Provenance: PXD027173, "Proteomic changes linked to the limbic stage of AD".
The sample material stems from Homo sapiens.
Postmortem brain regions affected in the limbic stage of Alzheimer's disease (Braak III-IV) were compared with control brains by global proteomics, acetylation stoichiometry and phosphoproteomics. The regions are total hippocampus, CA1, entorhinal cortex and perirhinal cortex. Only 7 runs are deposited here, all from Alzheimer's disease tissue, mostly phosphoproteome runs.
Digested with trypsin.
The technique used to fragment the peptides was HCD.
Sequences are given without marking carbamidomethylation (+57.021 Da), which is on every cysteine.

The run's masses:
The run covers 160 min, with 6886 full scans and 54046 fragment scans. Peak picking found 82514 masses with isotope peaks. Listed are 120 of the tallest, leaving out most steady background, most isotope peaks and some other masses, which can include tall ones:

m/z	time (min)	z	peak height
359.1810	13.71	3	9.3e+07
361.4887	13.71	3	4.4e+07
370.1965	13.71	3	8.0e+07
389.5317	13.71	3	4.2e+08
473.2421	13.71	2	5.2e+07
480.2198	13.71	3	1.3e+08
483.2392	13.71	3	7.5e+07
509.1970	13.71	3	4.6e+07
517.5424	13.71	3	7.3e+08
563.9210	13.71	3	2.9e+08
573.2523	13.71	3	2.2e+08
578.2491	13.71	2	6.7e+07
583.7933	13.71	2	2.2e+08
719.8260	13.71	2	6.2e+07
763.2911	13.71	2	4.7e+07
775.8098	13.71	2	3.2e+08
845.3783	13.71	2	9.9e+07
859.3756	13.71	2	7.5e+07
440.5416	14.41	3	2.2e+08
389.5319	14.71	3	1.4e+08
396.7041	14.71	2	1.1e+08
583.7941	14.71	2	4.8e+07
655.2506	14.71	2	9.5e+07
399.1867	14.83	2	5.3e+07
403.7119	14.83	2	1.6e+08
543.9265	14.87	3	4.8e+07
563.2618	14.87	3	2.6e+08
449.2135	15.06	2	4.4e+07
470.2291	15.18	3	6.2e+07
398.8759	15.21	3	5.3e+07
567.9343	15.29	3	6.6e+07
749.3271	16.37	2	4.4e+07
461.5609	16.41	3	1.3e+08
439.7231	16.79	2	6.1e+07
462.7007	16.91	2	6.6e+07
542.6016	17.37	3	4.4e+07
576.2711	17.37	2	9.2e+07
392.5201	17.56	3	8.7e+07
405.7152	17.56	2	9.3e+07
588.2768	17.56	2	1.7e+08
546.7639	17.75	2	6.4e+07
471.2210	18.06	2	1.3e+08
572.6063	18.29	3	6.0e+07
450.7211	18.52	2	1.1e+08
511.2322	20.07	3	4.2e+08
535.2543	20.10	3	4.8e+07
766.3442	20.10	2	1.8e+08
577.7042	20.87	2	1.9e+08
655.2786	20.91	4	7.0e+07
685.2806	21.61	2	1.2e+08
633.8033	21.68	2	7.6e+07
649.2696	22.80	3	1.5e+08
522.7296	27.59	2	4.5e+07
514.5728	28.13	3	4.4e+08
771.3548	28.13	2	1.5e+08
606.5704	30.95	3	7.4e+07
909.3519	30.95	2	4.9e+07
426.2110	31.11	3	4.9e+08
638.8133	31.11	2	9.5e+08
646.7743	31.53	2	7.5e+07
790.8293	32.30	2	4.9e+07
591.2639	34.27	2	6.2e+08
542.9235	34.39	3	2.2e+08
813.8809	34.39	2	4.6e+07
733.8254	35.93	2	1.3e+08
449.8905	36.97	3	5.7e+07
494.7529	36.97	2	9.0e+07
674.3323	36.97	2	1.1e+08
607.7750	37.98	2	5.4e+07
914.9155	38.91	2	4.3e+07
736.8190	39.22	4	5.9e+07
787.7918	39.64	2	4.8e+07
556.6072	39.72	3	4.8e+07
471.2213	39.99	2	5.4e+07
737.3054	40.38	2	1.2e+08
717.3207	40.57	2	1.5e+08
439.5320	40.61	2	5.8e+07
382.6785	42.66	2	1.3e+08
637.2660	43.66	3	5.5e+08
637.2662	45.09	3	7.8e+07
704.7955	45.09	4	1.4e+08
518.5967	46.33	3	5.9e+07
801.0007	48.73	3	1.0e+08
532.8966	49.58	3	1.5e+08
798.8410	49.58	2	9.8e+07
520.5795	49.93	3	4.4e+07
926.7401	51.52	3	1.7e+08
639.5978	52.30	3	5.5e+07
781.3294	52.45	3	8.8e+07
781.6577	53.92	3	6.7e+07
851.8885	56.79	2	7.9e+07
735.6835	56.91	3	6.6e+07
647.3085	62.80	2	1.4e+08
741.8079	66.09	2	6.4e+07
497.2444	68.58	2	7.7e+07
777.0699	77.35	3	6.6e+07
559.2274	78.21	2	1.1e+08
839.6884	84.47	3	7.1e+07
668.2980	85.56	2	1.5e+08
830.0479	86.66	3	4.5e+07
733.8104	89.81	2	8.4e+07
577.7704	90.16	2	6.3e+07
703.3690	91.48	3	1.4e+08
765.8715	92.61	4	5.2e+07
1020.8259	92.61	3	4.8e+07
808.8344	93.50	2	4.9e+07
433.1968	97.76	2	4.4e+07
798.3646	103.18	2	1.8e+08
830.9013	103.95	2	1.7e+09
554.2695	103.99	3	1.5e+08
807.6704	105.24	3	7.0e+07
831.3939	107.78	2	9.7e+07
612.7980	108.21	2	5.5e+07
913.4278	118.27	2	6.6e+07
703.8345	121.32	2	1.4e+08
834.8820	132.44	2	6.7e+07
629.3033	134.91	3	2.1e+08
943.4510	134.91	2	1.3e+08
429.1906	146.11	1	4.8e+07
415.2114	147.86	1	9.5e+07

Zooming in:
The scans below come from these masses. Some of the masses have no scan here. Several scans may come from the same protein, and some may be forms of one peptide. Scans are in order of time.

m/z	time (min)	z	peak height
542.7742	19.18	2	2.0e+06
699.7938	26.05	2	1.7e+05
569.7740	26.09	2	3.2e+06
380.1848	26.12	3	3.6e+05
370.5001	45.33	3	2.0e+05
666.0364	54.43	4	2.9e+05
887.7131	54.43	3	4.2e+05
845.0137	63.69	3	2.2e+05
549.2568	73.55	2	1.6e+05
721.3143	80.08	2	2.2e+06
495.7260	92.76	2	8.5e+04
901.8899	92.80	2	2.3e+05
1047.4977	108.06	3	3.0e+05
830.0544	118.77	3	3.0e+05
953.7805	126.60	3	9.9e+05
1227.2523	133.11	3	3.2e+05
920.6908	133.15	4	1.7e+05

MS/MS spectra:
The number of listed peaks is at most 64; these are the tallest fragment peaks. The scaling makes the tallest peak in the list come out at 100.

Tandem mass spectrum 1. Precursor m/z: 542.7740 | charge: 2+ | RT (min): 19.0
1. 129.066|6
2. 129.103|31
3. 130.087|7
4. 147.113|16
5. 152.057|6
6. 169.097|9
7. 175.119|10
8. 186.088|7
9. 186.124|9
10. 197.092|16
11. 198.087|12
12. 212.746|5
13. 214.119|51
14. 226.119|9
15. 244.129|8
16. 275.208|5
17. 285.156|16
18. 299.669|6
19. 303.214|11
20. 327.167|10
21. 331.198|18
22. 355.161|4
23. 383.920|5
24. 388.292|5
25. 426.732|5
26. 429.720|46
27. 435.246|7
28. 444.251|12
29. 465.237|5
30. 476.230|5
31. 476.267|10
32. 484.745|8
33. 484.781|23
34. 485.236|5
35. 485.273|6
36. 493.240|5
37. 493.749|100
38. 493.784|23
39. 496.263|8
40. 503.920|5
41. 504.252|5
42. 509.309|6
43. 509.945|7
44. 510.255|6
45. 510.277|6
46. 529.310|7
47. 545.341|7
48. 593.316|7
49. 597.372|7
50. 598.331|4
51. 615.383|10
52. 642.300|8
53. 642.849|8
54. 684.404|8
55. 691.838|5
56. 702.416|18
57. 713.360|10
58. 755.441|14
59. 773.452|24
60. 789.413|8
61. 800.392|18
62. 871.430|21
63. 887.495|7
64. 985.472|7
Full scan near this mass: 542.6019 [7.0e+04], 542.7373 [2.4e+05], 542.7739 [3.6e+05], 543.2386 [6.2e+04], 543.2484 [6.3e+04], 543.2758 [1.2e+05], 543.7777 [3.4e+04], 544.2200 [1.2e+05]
Peak identities: {"147.113": "y(1)", "275.208": "y(2)", "388.292": "y(3)", "713.360": "y(6)", "800.392": "y(7)", "871.430": "y(8)", "985.472": "y(9)", "493.240": "y(9)(2+)", "214.119": "b(2)", "285.156": "b(3)", "129.103": "y(1)-H2O", "130.087": "y(1)-NH3", "615.383": "y(6)-H3PO4", "702.416": "y(7)-H3PO4", "773.452": "y(8)-H3PO4", "887.495": "y(9)-H3PO4", "444.251": "y(9)-H3PO4(2+)", "197.092": "b(2)-NH3", "355.161": "b(4)-NH3", "186.124": "a(2)", "493.784": "precursor-H3PO4(2+)"}
Putative peptide: VNASASS(ph)LKK
Estimated probability: 60%
Competing matches: VNASAS(ph)SLKK (40%)
Localization is not certain.
From: Fascin (FSCN1, Q16658)

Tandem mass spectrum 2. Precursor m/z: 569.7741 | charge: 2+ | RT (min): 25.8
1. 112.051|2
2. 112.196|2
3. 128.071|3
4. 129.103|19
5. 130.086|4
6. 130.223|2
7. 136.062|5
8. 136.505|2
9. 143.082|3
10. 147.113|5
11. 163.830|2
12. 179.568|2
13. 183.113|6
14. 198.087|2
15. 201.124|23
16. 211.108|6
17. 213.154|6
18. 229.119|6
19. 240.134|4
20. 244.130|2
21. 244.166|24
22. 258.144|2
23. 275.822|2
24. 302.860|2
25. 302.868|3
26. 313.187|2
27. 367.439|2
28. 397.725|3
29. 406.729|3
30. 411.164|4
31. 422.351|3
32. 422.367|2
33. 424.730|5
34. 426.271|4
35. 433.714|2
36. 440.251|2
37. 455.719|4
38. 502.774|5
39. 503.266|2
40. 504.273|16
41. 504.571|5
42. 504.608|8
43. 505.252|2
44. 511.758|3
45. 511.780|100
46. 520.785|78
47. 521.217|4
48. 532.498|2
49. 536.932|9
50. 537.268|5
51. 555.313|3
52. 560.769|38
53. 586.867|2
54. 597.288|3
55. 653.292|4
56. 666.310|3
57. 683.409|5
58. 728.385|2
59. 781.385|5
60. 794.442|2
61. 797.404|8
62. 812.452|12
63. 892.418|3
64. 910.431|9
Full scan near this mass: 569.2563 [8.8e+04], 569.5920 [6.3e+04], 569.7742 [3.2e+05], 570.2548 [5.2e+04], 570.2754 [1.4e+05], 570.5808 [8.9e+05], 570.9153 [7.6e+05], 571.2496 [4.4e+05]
Peak identities: {"147.113": "y(1)", "244.166": "y(2)", "411.164": "y(3)", "653.292": "y(5)", "781.385": "y(6)", "910.431": "y(7)", "455.719": "y(7)(2+)", "505.252": "y(8)(2+)", "229.119": "b(2)", "728.385": "b(6)", "129.103": "y(1)-H2O", "130.086": "y(1)-NH3", "313.187": "y(3)-H3PO4", "426.271": "y(4)-H3PO4", "555.313": "y(5)-H3PO4", "683.409": "y(6)-H3PO4", "812.452": "y(7)-H3PO4", "892.418": "y(7)-H2O", "406.729": "y(7)-H3PO4(2+)", "211.108": "b(2)-H2O", "597.288": "b(5)-H2O", "797.404": "b(7)-H3PO4", "201.124": "a(2)", "520.785": "precursor-H3PO4(2+)", "560.769": "precursor-H2O(2+)", "240.134": "internal-EK-H2O", "258.144": "internal-EK"}
Putative peptide: EVEKELS(ph)PK
Estimated probability: 99%
From: Clavesin-2 (CLVS2, Q5SYC1)

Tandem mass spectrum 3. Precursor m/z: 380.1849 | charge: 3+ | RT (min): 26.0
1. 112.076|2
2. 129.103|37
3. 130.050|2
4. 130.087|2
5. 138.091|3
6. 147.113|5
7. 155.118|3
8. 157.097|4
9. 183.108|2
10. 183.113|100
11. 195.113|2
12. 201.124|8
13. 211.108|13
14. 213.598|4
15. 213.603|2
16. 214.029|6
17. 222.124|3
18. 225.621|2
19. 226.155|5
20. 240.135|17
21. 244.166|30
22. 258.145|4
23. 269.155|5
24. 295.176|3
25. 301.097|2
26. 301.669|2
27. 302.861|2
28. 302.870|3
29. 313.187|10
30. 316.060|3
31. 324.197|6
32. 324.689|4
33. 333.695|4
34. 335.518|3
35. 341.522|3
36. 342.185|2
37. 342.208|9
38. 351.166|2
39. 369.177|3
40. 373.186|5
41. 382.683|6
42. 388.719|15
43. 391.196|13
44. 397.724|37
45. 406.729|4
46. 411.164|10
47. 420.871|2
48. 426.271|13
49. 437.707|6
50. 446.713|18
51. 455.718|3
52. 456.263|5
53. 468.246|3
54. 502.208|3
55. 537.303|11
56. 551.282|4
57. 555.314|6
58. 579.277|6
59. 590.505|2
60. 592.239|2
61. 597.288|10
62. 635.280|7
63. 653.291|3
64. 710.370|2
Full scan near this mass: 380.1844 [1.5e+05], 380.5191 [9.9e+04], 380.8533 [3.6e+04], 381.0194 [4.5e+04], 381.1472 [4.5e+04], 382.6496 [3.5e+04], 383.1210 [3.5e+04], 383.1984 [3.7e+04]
Same neutral mass as scan 2, in a different charge state and at about the same time. Shared peaks include that scan's y(1), y(2), y(3), y(5) and y(7)(2+).
Peak identities: {"147.113": "y(1)", "244.166": "y(2)", "411.164": "y(3)", "653.291": "y(5)", "391.196": "y(6)(2+)", "455.718": "y(7)(2+)", "129.103": "y(1)-H2O", "130.087": "y(1)-NH3", "226.155": "y(2)-H2O", "313.187": "y(3)-H3PO4", "157.097": "y(3)-H3PO4(2+)", "426.271": "y(4)-H3PO4", "555.314": "y(5)-H3PO4", "635.280": "y(5)-H2O", "342.208": "y(6)-H3PO4(2+)", "382.683": "y(6)-NH3(2+)", "406.729": "y(7)-H3PO4(2+)", "446.713": "y(7)-H2O(2+)", "456.263": "y(8)-H3PO4(2+)", "211.108": "b(2)-H2O", "468.246": "b(4)-H2O", "597.288": "b(5)-H2O", "710.370": "b(6)-H2O", "201.124": "a(2)"}
Putative peptide: EVEKELS(ph)PK
Estimated probability: 99%
From: Clavesin-2 (CLVS2, Q5SYC1)

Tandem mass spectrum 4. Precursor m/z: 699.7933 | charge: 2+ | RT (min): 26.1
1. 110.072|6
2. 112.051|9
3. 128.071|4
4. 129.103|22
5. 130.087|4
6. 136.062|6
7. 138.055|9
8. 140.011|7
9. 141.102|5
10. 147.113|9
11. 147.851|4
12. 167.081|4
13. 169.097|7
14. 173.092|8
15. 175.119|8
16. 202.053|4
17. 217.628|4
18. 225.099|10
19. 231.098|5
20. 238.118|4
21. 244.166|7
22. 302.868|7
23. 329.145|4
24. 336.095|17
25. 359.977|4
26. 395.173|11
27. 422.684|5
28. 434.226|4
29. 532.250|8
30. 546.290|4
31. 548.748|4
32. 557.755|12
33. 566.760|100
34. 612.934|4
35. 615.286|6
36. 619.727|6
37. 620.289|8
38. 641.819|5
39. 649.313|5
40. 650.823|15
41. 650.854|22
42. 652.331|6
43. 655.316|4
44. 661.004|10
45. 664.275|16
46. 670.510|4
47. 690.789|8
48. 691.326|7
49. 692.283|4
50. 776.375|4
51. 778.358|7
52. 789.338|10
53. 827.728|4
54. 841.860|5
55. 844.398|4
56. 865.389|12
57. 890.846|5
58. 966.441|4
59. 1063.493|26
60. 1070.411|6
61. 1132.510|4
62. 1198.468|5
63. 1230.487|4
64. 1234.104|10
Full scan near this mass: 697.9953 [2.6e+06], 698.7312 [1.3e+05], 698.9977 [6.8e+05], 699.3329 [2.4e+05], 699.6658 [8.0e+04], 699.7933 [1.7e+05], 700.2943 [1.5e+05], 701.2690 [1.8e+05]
Peak identities: {"147.113": "y(1)", "434.226": "y(4)", "620.289": "y(6)", "691.326": "y(7)", "778.358": "y(8)", "865.389": "y(9)", "966.441": "y(10)", "1063.493": "y(11)", "532.250": "y(11)(2+)", "1230.487": "y(12)", "664.275": "y(13)(2+)", "169.097": "b(2)", "336.095": "b(3)", "129.103": "y(1)-H2O", "130.087": "y(1)-NH3", "1132.510": "y(12)-H3PO4", "566.760": "y(12)-H3PO4(2+)", "615.286": "y(13)-H3PO4(2+)", "238.118": "b(3)-H3PO4", "141.102": "a(2)", "690.789": "precursor-H2O(2+)"}
Putative peptide: APS(ph)PTSSAGEEGTK
Estimated probability: 99%
From: Microtubule cross-linking factor 2 (MTCL2, O94964)

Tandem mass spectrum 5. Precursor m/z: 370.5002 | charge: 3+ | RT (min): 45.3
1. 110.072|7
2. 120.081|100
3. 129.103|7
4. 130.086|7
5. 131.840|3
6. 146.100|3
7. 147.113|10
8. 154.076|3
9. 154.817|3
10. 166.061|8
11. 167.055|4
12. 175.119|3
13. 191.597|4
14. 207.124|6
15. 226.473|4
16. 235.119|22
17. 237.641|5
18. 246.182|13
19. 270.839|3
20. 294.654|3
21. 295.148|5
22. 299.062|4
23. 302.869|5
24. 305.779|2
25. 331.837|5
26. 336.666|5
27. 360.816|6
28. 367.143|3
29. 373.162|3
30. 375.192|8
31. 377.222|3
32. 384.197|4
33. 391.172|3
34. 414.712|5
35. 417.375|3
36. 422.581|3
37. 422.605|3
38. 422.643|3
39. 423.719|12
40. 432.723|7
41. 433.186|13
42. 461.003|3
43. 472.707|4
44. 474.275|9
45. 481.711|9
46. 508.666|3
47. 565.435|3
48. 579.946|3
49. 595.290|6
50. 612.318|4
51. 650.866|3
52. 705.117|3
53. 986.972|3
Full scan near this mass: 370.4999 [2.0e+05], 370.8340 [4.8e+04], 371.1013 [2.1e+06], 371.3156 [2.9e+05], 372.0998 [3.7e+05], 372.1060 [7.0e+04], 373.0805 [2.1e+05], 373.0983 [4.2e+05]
Peak identities: {"147.113": "y(1)", "246.182": "y(2)", "377.222": "y(3)", "474.275": "y(4)", "237.641": "y(4)(2+)", "433.186": "y(7)(2+)", "481.711": "y(8)(2+)", "191.597": "b(3)(2+)", "367.143": "b(6)(2+)", "129.103": "y(1)-H2O", "130.086": "y(1)-NH3", "384.197": "y(7)-H3PO4(2+)", "432.723": "y(8)-H3PO4(2+)", "472.707": "y(8)-H2O(2+)", "207.124": "internal-PH-CO", "235.119": "internal-PH", "110.072": "imm H", "120.081": "imm F"}
Putative peptide: FPHSS(ph)PMVK
Estimated probability: 75%
Competing matches: FPHS(ph)SPMVK (25%)
Localization is not certain.
From: Diacylglycerol kinase beta (DGKB, Q9Y6T7)

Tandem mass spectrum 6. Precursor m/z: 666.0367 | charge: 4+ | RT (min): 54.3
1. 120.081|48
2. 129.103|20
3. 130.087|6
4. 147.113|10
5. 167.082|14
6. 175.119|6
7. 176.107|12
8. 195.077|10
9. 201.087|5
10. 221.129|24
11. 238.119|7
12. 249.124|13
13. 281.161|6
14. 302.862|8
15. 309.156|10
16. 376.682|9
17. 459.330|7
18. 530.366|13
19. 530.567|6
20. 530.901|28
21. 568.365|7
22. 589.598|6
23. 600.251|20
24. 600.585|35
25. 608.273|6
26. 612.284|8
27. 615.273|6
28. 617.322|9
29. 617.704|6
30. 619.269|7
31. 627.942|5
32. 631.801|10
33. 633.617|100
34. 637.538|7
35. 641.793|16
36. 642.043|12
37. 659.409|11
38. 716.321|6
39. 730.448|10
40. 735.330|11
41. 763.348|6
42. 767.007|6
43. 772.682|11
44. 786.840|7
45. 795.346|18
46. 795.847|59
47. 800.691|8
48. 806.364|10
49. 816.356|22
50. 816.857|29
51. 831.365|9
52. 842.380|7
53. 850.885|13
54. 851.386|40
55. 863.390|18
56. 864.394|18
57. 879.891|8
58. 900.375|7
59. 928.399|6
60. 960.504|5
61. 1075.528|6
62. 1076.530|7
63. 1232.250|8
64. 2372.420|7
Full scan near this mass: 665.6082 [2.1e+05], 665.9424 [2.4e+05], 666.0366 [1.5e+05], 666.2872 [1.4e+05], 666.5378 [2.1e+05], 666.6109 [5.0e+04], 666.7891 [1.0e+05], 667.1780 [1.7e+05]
Peak identities: {"147.113": "y(1)", "459.330": "y(4)", "530.366": "y(5)", "659.409": "y(6)", "730.448": "y(7)", "960.504": "y(9)", "1075.528": "y(10)", "600.251": "y(17)(3+)", "249.124": "b(2)", "735.330": "b(6)", "863.390": "b(7)", "129.103": "y(1)-H2O", "130.087": "y(1)-NH3", "850.885": "y(17)-H3PO4(2+)", "221.129": "a(2)", "120.081": "imm F", "600.585": "y(17)(3+) 13C", "864.394": "b(7) 13C", "1076.530": "y(10) 13C"}
Putative peptide: FTDKDQQPS(ph)GSEGEDDDAEAALKK
Estimated probability: 45%
Competing matches: FTDKDQQPSGS(ph)EGEDDDAEAALKK (45%)
Localization is not certain.
From: THUMP domain-containing protein 1 (THUMPD1, Q9NXG2)

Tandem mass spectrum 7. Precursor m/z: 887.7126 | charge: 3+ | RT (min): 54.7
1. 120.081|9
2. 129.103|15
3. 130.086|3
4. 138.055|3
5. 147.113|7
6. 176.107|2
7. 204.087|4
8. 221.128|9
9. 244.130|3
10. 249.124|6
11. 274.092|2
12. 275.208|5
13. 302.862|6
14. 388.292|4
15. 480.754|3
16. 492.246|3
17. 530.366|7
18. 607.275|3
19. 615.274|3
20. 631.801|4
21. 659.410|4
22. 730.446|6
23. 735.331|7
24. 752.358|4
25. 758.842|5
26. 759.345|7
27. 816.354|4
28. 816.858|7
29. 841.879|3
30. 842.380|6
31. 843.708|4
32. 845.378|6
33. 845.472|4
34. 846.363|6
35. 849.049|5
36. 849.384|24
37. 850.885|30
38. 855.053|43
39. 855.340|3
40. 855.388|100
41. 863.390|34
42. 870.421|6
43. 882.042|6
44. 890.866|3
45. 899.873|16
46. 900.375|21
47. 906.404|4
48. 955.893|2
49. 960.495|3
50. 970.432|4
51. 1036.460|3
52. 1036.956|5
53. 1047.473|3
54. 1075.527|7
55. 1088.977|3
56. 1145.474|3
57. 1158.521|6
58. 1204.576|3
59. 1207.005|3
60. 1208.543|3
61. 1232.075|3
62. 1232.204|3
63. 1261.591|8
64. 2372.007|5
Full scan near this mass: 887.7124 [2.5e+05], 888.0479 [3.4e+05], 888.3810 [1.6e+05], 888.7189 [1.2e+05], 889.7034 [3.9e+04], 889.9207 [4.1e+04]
Peak identities: {"147.113": "y(1)", "275.208": "y(2)", "388.292": "y(3)", "530.366": "y(5)", "659.410": "y(6)", "730.446": "y(7)", "845.472": "y(8)", "960.495": "y(9)", "480.754": "y(9)(2+)", "1075.527": "y(10)", "1204.576": "y(11)", "1261.591": "y(12)", "899.873": "y(17)(2+)", "1207.005": "y(22)(2+)", "249.124": "b(2)", "492.246": "b(4)", "607.275": "b(5)", "735.331": "b(6)", "863.390": "b(7)", "1047.473": "b(9)", "129.103": "y(1)-H2O", "130.086": "y(1)-NH3", "758.842": "y(15)-H3PO4(2+)", "850.885": "y(17)-H3PO4(2+)", "890.866": "y(17)-H2O(2+)", "1036.460": "y(20)-H3PO4(2+)", "1208.543": "y(23)-H3PO4(2+)", "845.378": "b(7)-H2O", "846.363": "b(7)-NH3", "221.128": "a(2)", "855.053": "precursor-H3PO4(3+)", "882.042": "precursor-NH3(3+)", "244.130": "internal-DK", "120.081": "imm F", "759.345": "y(15)-H3PO4(2+) 13C", "855.388": "precursor-H3PO4(3+) 13C", "900.375": "y(17)(2+) 13C", "1036.956": "y(20)-H3PO4(2+) 13C"}
Putative peptide: FTDKDQQPSGS(ph)EGEDDDAEAALKK
Estimated probability: 98%
From: THUMP domain-containing protein 1 (THUMPD1, Q9NXG2)

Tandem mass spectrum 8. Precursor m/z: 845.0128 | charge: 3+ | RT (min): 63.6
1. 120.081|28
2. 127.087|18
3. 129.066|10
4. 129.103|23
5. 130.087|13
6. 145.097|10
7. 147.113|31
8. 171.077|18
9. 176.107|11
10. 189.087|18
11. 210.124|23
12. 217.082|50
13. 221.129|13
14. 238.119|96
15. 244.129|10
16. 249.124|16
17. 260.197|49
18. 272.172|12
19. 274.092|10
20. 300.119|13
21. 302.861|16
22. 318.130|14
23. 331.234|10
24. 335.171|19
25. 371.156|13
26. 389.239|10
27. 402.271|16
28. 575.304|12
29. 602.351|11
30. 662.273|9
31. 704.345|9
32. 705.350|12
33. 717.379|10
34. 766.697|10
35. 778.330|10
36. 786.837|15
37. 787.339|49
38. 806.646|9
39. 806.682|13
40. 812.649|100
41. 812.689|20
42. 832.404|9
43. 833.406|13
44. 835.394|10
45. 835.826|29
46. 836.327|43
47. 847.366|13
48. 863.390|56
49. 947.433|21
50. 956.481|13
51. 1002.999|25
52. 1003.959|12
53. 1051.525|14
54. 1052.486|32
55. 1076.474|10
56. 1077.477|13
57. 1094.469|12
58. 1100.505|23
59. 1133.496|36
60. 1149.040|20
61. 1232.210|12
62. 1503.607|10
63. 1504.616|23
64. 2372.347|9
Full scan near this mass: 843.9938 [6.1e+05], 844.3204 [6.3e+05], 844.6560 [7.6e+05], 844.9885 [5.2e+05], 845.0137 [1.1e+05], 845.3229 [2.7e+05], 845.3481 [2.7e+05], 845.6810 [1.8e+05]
Compared with scan 7, this peptide measures about 128.10 Da lighter. The peaks in common include scan 7's b(2), b(7) and y(1). Shifted by that mass: that scan's y(3) to 260.197 (y(2) here), y(5) to 402.271 (y(4) here), y(7) to 602.351 (y(6) here), y(8) to 717.379 (y(7) here), y(9) to 832.404 (y(8) here).
Peak identities: {"147.113": "y(1)", "260.197": "y(2)", "331.234": "y(3)", "402.271": "y(4)", "602.351": "y(6)", "717.379": "y(7)", "832.404": "y(8)", "947.433": "y(9)", "1076.474": "y(10)", "1133.496": "y(11)", "835.826": "y(16)(2+)", "249.124": "b(2)", "863.390": "b(7)", "129.103": "y(1)-H2O", "130.087": "y(1)-NH3", "786.837": "y(16)-H3PO4(2+)", "221.129": "a(2)", "835.394": "a(7)", "120.081": "imm F", "836.327": "y(16)(2+) 13C", "1077.477": "y(10) 13C"}
Putative peptide: FTDKDQQPS(ph)GSEGEDDDAEAALK
Estimated probability: 60%
Competing matches: FTDKDQQPSGS(ph)EGEDDDAEAALK (40%)
Localization is not certain.
From: THUMP domain-containing protein 1 (THUMPD1, Q9NXG2)

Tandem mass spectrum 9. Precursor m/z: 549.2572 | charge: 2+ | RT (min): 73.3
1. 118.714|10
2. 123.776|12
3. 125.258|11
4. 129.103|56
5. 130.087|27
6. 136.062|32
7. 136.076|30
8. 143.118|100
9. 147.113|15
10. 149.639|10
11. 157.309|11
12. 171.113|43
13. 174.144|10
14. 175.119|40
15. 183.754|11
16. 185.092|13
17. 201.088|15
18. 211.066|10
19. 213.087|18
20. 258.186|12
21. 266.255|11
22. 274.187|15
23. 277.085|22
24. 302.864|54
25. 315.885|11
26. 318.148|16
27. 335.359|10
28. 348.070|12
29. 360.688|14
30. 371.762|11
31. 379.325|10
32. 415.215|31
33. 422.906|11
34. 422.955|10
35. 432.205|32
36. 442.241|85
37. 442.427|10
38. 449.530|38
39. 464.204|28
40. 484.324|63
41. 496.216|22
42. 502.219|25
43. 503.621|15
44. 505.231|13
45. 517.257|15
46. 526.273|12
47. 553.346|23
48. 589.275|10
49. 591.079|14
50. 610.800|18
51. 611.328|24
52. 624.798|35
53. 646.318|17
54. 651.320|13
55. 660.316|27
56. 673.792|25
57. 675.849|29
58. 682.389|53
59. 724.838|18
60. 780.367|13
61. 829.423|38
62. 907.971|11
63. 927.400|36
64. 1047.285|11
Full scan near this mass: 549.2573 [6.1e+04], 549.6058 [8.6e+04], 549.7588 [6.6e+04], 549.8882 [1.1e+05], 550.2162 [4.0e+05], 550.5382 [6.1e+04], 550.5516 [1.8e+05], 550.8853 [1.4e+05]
Peak identities: {"175.119": "y(1)", "274.187": "y(2)", "484.324": "y(4)", "651.320": "y(5)", "780.367": "y(6)", "927.400": "y(7)", "464.204": "y(7)(2+)", "171.113": "b(2)", "318.148": "b(3)", "553.346": "y(5)-H3PO4", "682.389": "y(6)-H3PO4", "829.423": "y(7)-H3PO4", "415.215": "y(7)-H3PO4(2+)", "432.205": "y(7)-CH4SO(2+)", "143.118": "a(2)", "517.257": "precursor-CH4SO(2+)"}
Putative peptide: GIM(ox)ES(ph)PIVR
Estimated probability: 99%
From: MAGUK p55 subfamily member 2 (MPP2, Q14168)

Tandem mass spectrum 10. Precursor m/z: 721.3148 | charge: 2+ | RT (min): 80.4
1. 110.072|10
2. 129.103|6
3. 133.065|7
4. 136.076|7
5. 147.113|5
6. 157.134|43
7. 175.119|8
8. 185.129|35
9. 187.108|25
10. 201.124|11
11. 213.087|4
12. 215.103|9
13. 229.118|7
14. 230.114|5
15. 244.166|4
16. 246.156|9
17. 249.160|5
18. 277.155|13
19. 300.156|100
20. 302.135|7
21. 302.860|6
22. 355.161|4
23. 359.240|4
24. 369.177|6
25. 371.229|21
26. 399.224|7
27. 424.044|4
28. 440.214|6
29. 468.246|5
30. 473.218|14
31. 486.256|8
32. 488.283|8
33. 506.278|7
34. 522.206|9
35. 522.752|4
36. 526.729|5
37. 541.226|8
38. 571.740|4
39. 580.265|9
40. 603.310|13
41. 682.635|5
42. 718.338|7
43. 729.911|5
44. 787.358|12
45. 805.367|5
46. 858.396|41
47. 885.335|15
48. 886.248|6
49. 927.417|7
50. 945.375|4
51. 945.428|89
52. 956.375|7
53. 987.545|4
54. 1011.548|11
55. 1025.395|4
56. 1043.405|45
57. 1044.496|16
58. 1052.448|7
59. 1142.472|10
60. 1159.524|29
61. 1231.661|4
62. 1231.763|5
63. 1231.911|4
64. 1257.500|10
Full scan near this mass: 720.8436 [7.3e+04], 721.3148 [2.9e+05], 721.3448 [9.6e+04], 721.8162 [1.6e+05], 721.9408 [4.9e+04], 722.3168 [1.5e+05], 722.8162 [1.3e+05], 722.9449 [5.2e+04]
Peak identities: {"175.119": "y(1)", "246.156": "y(2)", "359.240": "y(3)", "488.283": "y(4)", "603.310": "y(5)", "718.338": "y(6)", "885.335": "y(7)", "956.375": "y(8)", "1043.405": "y(9)", "522.206": "y(9)(2+)", "1142.472": "y(10)", "571.740": "y(10)(2+)", "1257.500": "y(11)", "185.129": "b(2)", "300.156": "b(3)", "399.224": "b(4)", "486.256": "b(5)", "787.358": "y(7)-H3PO4", "858.396": "y(8)-H3PO4", "945.428": "y(9)-H3PO4", "1025.395": "y(9)-H2O", "473.218": "y(9)-H3PO4(2+)", "1044.496": "y(10)-H3PO4", "522.752": "y(10)-H3PO4(2+)", "1159.524": "y(11)-H3PO4", "580.265": "y(11)-H3PO4(2+)", "468.246": "b(5)-H2O", "157.134": "a(2)", "371.229": "a(4)", "187.108": "internal-VS", "201.124": "internal-LD-CO", "215.103": "internal-DV", "229.118": "internal-LD", "302.135": "internal-DVS"}
Putative peptide: ALDVSAS(ph)DDEIAR
Estimated probability: 99%
From: Acylamino-acid-releasing enzyme (APEH, P13798)

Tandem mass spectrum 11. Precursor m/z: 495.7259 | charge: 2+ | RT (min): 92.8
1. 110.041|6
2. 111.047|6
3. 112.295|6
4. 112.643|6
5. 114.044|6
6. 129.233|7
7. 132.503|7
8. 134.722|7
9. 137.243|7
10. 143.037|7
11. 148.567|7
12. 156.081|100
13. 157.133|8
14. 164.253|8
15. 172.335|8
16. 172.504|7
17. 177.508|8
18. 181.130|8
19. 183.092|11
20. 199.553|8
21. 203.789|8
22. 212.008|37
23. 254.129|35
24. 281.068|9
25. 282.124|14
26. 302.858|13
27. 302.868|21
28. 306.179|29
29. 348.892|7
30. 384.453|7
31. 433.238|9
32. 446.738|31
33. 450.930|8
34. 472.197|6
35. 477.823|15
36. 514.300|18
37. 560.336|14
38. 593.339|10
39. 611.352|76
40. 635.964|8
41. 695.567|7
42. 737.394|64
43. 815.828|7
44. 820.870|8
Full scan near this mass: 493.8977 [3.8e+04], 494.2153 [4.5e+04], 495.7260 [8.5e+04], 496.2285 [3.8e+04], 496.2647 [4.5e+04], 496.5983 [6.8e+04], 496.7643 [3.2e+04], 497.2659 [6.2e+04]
Peak identities: nothing assigned
Putative peptide: no confident match

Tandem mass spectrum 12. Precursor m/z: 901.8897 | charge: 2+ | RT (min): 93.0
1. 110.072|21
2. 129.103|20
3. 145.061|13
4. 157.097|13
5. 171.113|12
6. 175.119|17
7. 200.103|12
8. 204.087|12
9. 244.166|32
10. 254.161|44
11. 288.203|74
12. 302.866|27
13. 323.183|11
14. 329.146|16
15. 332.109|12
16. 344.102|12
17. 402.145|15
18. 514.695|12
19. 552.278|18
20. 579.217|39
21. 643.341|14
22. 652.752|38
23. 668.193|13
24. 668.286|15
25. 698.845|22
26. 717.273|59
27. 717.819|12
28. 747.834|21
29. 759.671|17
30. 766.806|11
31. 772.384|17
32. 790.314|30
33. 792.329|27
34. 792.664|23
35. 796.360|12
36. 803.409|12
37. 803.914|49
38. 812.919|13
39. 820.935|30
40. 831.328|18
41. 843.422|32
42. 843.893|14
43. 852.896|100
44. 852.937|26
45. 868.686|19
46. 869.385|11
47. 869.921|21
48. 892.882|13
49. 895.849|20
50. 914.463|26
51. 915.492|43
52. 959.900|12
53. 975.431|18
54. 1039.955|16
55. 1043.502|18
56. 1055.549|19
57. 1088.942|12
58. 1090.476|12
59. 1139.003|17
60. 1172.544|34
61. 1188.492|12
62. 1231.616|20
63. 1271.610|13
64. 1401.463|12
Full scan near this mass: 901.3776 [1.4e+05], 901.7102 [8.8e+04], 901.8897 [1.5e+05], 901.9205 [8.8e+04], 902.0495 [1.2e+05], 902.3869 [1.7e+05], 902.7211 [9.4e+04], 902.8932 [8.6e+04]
Peak identities: {"175.119": "y(1)", "288.203": "y(2)", "915.492": "y(9)", "579.217": "b(6)", "643.341": "y(6)-NH3", "1055.549": "y(11)-H3PO4", "747.834": "y(16)-H3PO4(2+)", "796.360": "y(17)-H3PO4(2+)", "552.278": "b(7)-H3PO4", "790.314": "b(9)-H3PO4", "852.896": "precursor-H3PO4(2+)", "892.882": "precursor-H2O(2+)", "200.103": "internal-GAA"}
Putative peptide: LPSGS(ph)GAAS(ph)PTGSAVDIR
Estimated probability: 55%
Competing matches: LPS(ph)GSGAAS(ph)PTGSAVDIR (30%)
Localization is not certain.
From: Neuroblast differentiation-associated protein AHNAK (AHNAK, Q09666)

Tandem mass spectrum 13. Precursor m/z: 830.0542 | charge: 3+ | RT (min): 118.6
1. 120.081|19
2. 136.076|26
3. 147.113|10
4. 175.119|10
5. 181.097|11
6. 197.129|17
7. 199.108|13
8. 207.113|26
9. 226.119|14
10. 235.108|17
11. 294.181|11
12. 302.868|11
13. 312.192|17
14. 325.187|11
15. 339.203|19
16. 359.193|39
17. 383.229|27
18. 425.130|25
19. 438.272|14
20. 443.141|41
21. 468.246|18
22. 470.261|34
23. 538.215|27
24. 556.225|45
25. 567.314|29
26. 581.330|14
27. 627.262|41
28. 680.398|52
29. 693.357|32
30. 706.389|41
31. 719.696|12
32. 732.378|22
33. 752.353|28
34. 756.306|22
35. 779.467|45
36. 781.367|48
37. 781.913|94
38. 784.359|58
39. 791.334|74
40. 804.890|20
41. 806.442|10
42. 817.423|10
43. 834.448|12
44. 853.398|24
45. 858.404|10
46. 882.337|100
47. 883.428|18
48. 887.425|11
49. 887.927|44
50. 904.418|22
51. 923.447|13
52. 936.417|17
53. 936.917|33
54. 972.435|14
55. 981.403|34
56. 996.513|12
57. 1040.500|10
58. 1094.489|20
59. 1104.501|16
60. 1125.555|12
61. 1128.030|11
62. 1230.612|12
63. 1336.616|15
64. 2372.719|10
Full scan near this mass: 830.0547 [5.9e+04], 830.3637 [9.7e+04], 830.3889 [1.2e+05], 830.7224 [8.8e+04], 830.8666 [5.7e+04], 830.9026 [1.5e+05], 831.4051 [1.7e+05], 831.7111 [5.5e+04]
Peak identities: {"147.113": "y(1)", "359.193": "y(3)", "706.389": "y(6)", "834.448": "y(7)", "936.417": "y(16)(2+)", "235.108": "b(2)", "817.423": "y(7)-NH3", "887.425": "y(16)-H3PO4(2+)", "207.113": "a(2)", "120.081": "imm F", "136.076": "imm Y", "936.917": "y(16)(2+) 13C"}
Putative peptide: YAPTIAPS(ph)PEDGFEVQPLHPDK
Estimated probability: 90%
From: Sodium- and chloride-dependent glycine transporter 1 (SLC6A9, P48067)

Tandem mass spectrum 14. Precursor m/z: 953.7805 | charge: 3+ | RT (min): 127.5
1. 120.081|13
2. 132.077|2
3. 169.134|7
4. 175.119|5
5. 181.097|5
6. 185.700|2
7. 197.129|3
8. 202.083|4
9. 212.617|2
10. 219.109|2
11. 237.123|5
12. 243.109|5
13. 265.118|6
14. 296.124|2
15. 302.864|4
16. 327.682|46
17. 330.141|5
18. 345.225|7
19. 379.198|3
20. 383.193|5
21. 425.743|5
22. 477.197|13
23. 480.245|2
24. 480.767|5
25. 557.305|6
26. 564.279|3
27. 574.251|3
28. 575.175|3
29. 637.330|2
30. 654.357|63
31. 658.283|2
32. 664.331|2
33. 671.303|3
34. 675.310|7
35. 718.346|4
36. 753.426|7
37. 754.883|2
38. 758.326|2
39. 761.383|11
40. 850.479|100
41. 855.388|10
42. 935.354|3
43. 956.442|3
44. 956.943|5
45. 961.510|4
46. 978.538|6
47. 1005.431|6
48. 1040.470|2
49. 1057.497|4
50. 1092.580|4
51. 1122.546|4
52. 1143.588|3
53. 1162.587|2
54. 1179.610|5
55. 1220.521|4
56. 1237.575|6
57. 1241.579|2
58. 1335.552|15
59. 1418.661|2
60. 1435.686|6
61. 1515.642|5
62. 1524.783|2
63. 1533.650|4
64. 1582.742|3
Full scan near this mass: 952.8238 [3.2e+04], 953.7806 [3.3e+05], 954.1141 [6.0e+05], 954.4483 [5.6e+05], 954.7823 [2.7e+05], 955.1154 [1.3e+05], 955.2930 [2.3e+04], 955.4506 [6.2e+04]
Peak identities: {"175.119": "y(1)", "345.225": "y(3)", "557.305": "y(5)", "654.357": "y(6)", "327.682": "y(6)(2+)", "753.426": "y(7)", "850.479": "y(8)", "425.743": "y(8)(2+)", "978.538": "y(9)", "1092.580": "y(10)", "1179.610": "y(11)", "1524.783": "y(14)", "265.118": "b(2)", "575.175": "b(4)", "1220.521": "b(11)", "1335.552": "b(12)", "1533.650": "b(14)", "637.330": "y(6)-NH3", "961.510": "y(9)-NH3", "480.767": "y(9)-H2O(2+)", "1162.587": "y(11)-NH3", "477.197": "b(4)-H3PO4", "574.251": "b(5)-H3PO4", "671.303": "b(6)-H3PO4", "855.388": "b(8)-H3PO4", "935.354": "b(8)-H2O", "1122.546": "b(11)-H3PO4", "1237.575": "b(12)-H3PO4", "1435.686": "b(14)-H3PO4", "1515.642": "b(14)-H2O", "1582.742": "b(15)-H3PO4", "237.123": "a(2)", "169.134": "internal-PV-CO", "197.129": "internal-PV", "202.083": "internal-SN", "243.109": "internal-NQ", "330.141": "internal-SNQ", "379.198": "internal-PPPS", "383.193": "internal-PGLD", "480.245": "internal-PGLDP", "675.310": "internal-PTFSNQ", "120.081": "imm F"}
Putative peptide: TYET(ph)PPPSPGLDPTFSNQPVPPDAVR
Estimated probability: 95%
From: MAGUK p55 subfamily member 2 (MPP2, Q14168)

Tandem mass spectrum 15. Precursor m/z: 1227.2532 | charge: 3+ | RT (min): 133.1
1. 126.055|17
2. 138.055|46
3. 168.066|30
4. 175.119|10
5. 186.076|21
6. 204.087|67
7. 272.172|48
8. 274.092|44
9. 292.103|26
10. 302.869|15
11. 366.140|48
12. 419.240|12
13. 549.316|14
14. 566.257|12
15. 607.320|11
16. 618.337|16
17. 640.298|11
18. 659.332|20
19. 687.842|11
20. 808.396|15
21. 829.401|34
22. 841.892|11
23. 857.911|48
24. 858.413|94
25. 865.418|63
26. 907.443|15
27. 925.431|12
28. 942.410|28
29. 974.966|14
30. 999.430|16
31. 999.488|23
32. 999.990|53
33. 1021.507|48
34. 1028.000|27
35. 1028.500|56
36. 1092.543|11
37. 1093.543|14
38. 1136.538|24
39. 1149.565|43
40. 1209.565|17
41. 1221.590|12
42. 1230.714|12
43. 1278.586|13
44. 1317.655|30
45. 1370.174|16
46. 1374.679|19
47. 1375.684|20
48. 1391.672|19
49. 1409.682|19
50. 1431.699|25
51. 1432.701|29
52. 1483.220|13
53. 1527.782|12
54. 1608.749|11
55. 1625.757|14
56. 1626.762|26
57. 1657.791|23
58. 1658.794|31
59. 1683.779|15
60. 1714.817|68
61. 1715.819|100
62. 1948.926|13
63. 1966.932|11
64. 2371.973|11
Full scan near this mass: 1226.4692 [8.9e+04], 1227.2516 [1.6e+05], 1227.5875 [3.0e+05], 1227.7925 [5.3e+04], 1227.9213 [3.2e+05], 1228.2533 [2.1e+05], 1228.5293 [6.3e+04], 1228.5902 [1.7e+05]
Peak identities: {"175.119": "y(1)", "272.172": "y(2)", "419.240": "y(3)", "607.320": "y(5)", "808.396": "y(8)", "865.418": "y(9)", "1021.507": "y(11)", "1092.543": "y(12)", "1149.565": "y(13)", "1317.655": "y(15)", "659.332": "y(15)(2+)", "1374.679": "y(16)", "687.842": "y(16)(2+)", "1431.699": "y(17)", "1657.791": "y(19)", "829.401": "y(19)(2+)", "1714.817": "y(20)", "857.911": "y(20)(2+)", "907.443": "y(21)(2+)", "999.488": "y(23)(2+)", "1028.000": "y(24)(2+)", "549.316": "b(6)", "942.410": "b(9)", "999.430": "b(10)", "1209.565": "b(12)", "1409.682": "b(14)", "1625.757": "b(16)", "841.892": "b(17)(2+)", "618.337": "b(7)-H3PO4", "1278.586": "b(13)-H2O", "1391.672": "b(14)-H2O", "1527.782": "b(16)-H3PO4", "858.413": "y(20)(2+) 13C", "999.990": "y(23)(2+) 13C", "1028.500": "y(24)(2+) 13C", "1093.543": "y(12) 13C", "1375.684": "y(16) 13C", "1432.701": "y(17) 13C", "1626.762": "b(16) 13C", "1658.794": "y(19) 13C", "1715.819": "y(20) 13C"}
Putative peptide: AGLGHIS(ph)PEGPLSLSEGPSVGPEGGPAGAGVGGGSSTFPR
Estimated probability: 99%
From: Disks large-associated protein 3 (DLGAP3, O95886)

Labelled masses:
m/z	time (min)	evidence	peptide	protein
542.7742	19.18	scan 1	VNASASS(ph)LKK (site uncertain)	FSCN1
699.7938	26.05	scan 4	APS(ph)PTSSAGEEGTK	MTCL2
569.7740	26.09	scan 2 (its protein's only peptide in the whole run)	EVEKELS(ph)PK	CLVS2 (rests on one peptide)
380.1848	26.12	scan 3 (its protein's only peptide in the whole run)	EVEKELS(ph)PK	CLVS2 (rests on one peptide)
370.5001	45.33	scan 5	FPHSS(ph)PMVK (site uncertain)	DGKB
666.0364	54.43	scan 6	FTDKDQQPS(ph)GSEGEDDDAEAALKK (site uncertain)	THUMPD1
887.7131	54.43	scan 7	FTDKDQQPSGS(ph)EGEDDDAEAALKK	THUMPD1
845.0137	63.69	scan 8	FTDKDQQPS(ph)GSEGEDDDAEAALK (site uncertain)	THUMPD1
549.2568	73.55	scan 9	GIM(ox)ES(ph)PIVR	MPP2
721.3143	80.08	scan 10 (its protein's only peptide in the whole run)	ALDVSAS(ph)DDEIAR	APEH (rests on one peptide)
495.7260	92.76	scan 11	unassigned	-
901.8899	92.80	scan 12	LPSGS(ph)GAAS(ph)PTGSAVDIR (site uncertain)	AHNAK
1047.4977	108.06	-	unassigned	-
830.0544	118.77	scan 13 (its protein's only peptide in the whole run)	YAPTIAPS(ph)PEDGFEVQPLHPDK	SLC6A9 (rests on one peptide)
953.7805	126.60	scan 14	TYET(ph)PPPSPGLDPTFSNQPVPPDAVR	MPP2
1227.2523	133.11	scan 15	AGLGHIS(ph)PEGPLSLSEGPSVGPEGGPAGAGVGGGSSTFPR	DLGAP3
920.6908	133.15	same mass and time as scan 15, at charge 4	AGLGHIS(ph)PEGPLSLSEGPSVGPEGGPAGAGVGGGSSTFPR	DLGAP3

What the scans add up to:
- Scans 6, 7 and 8: 2 peptides of THUMP domain-containing protein 1 (THUMPD1, Q9NXG2). These scans cover residues 78-101 of its 353 residues.
- Scans 9 and 14: 2 peptides of MAGUK p55 subfamily member 2 (MPP2, Q14168). These scans cover residues 38-46 and 138-163 of its 576 residues.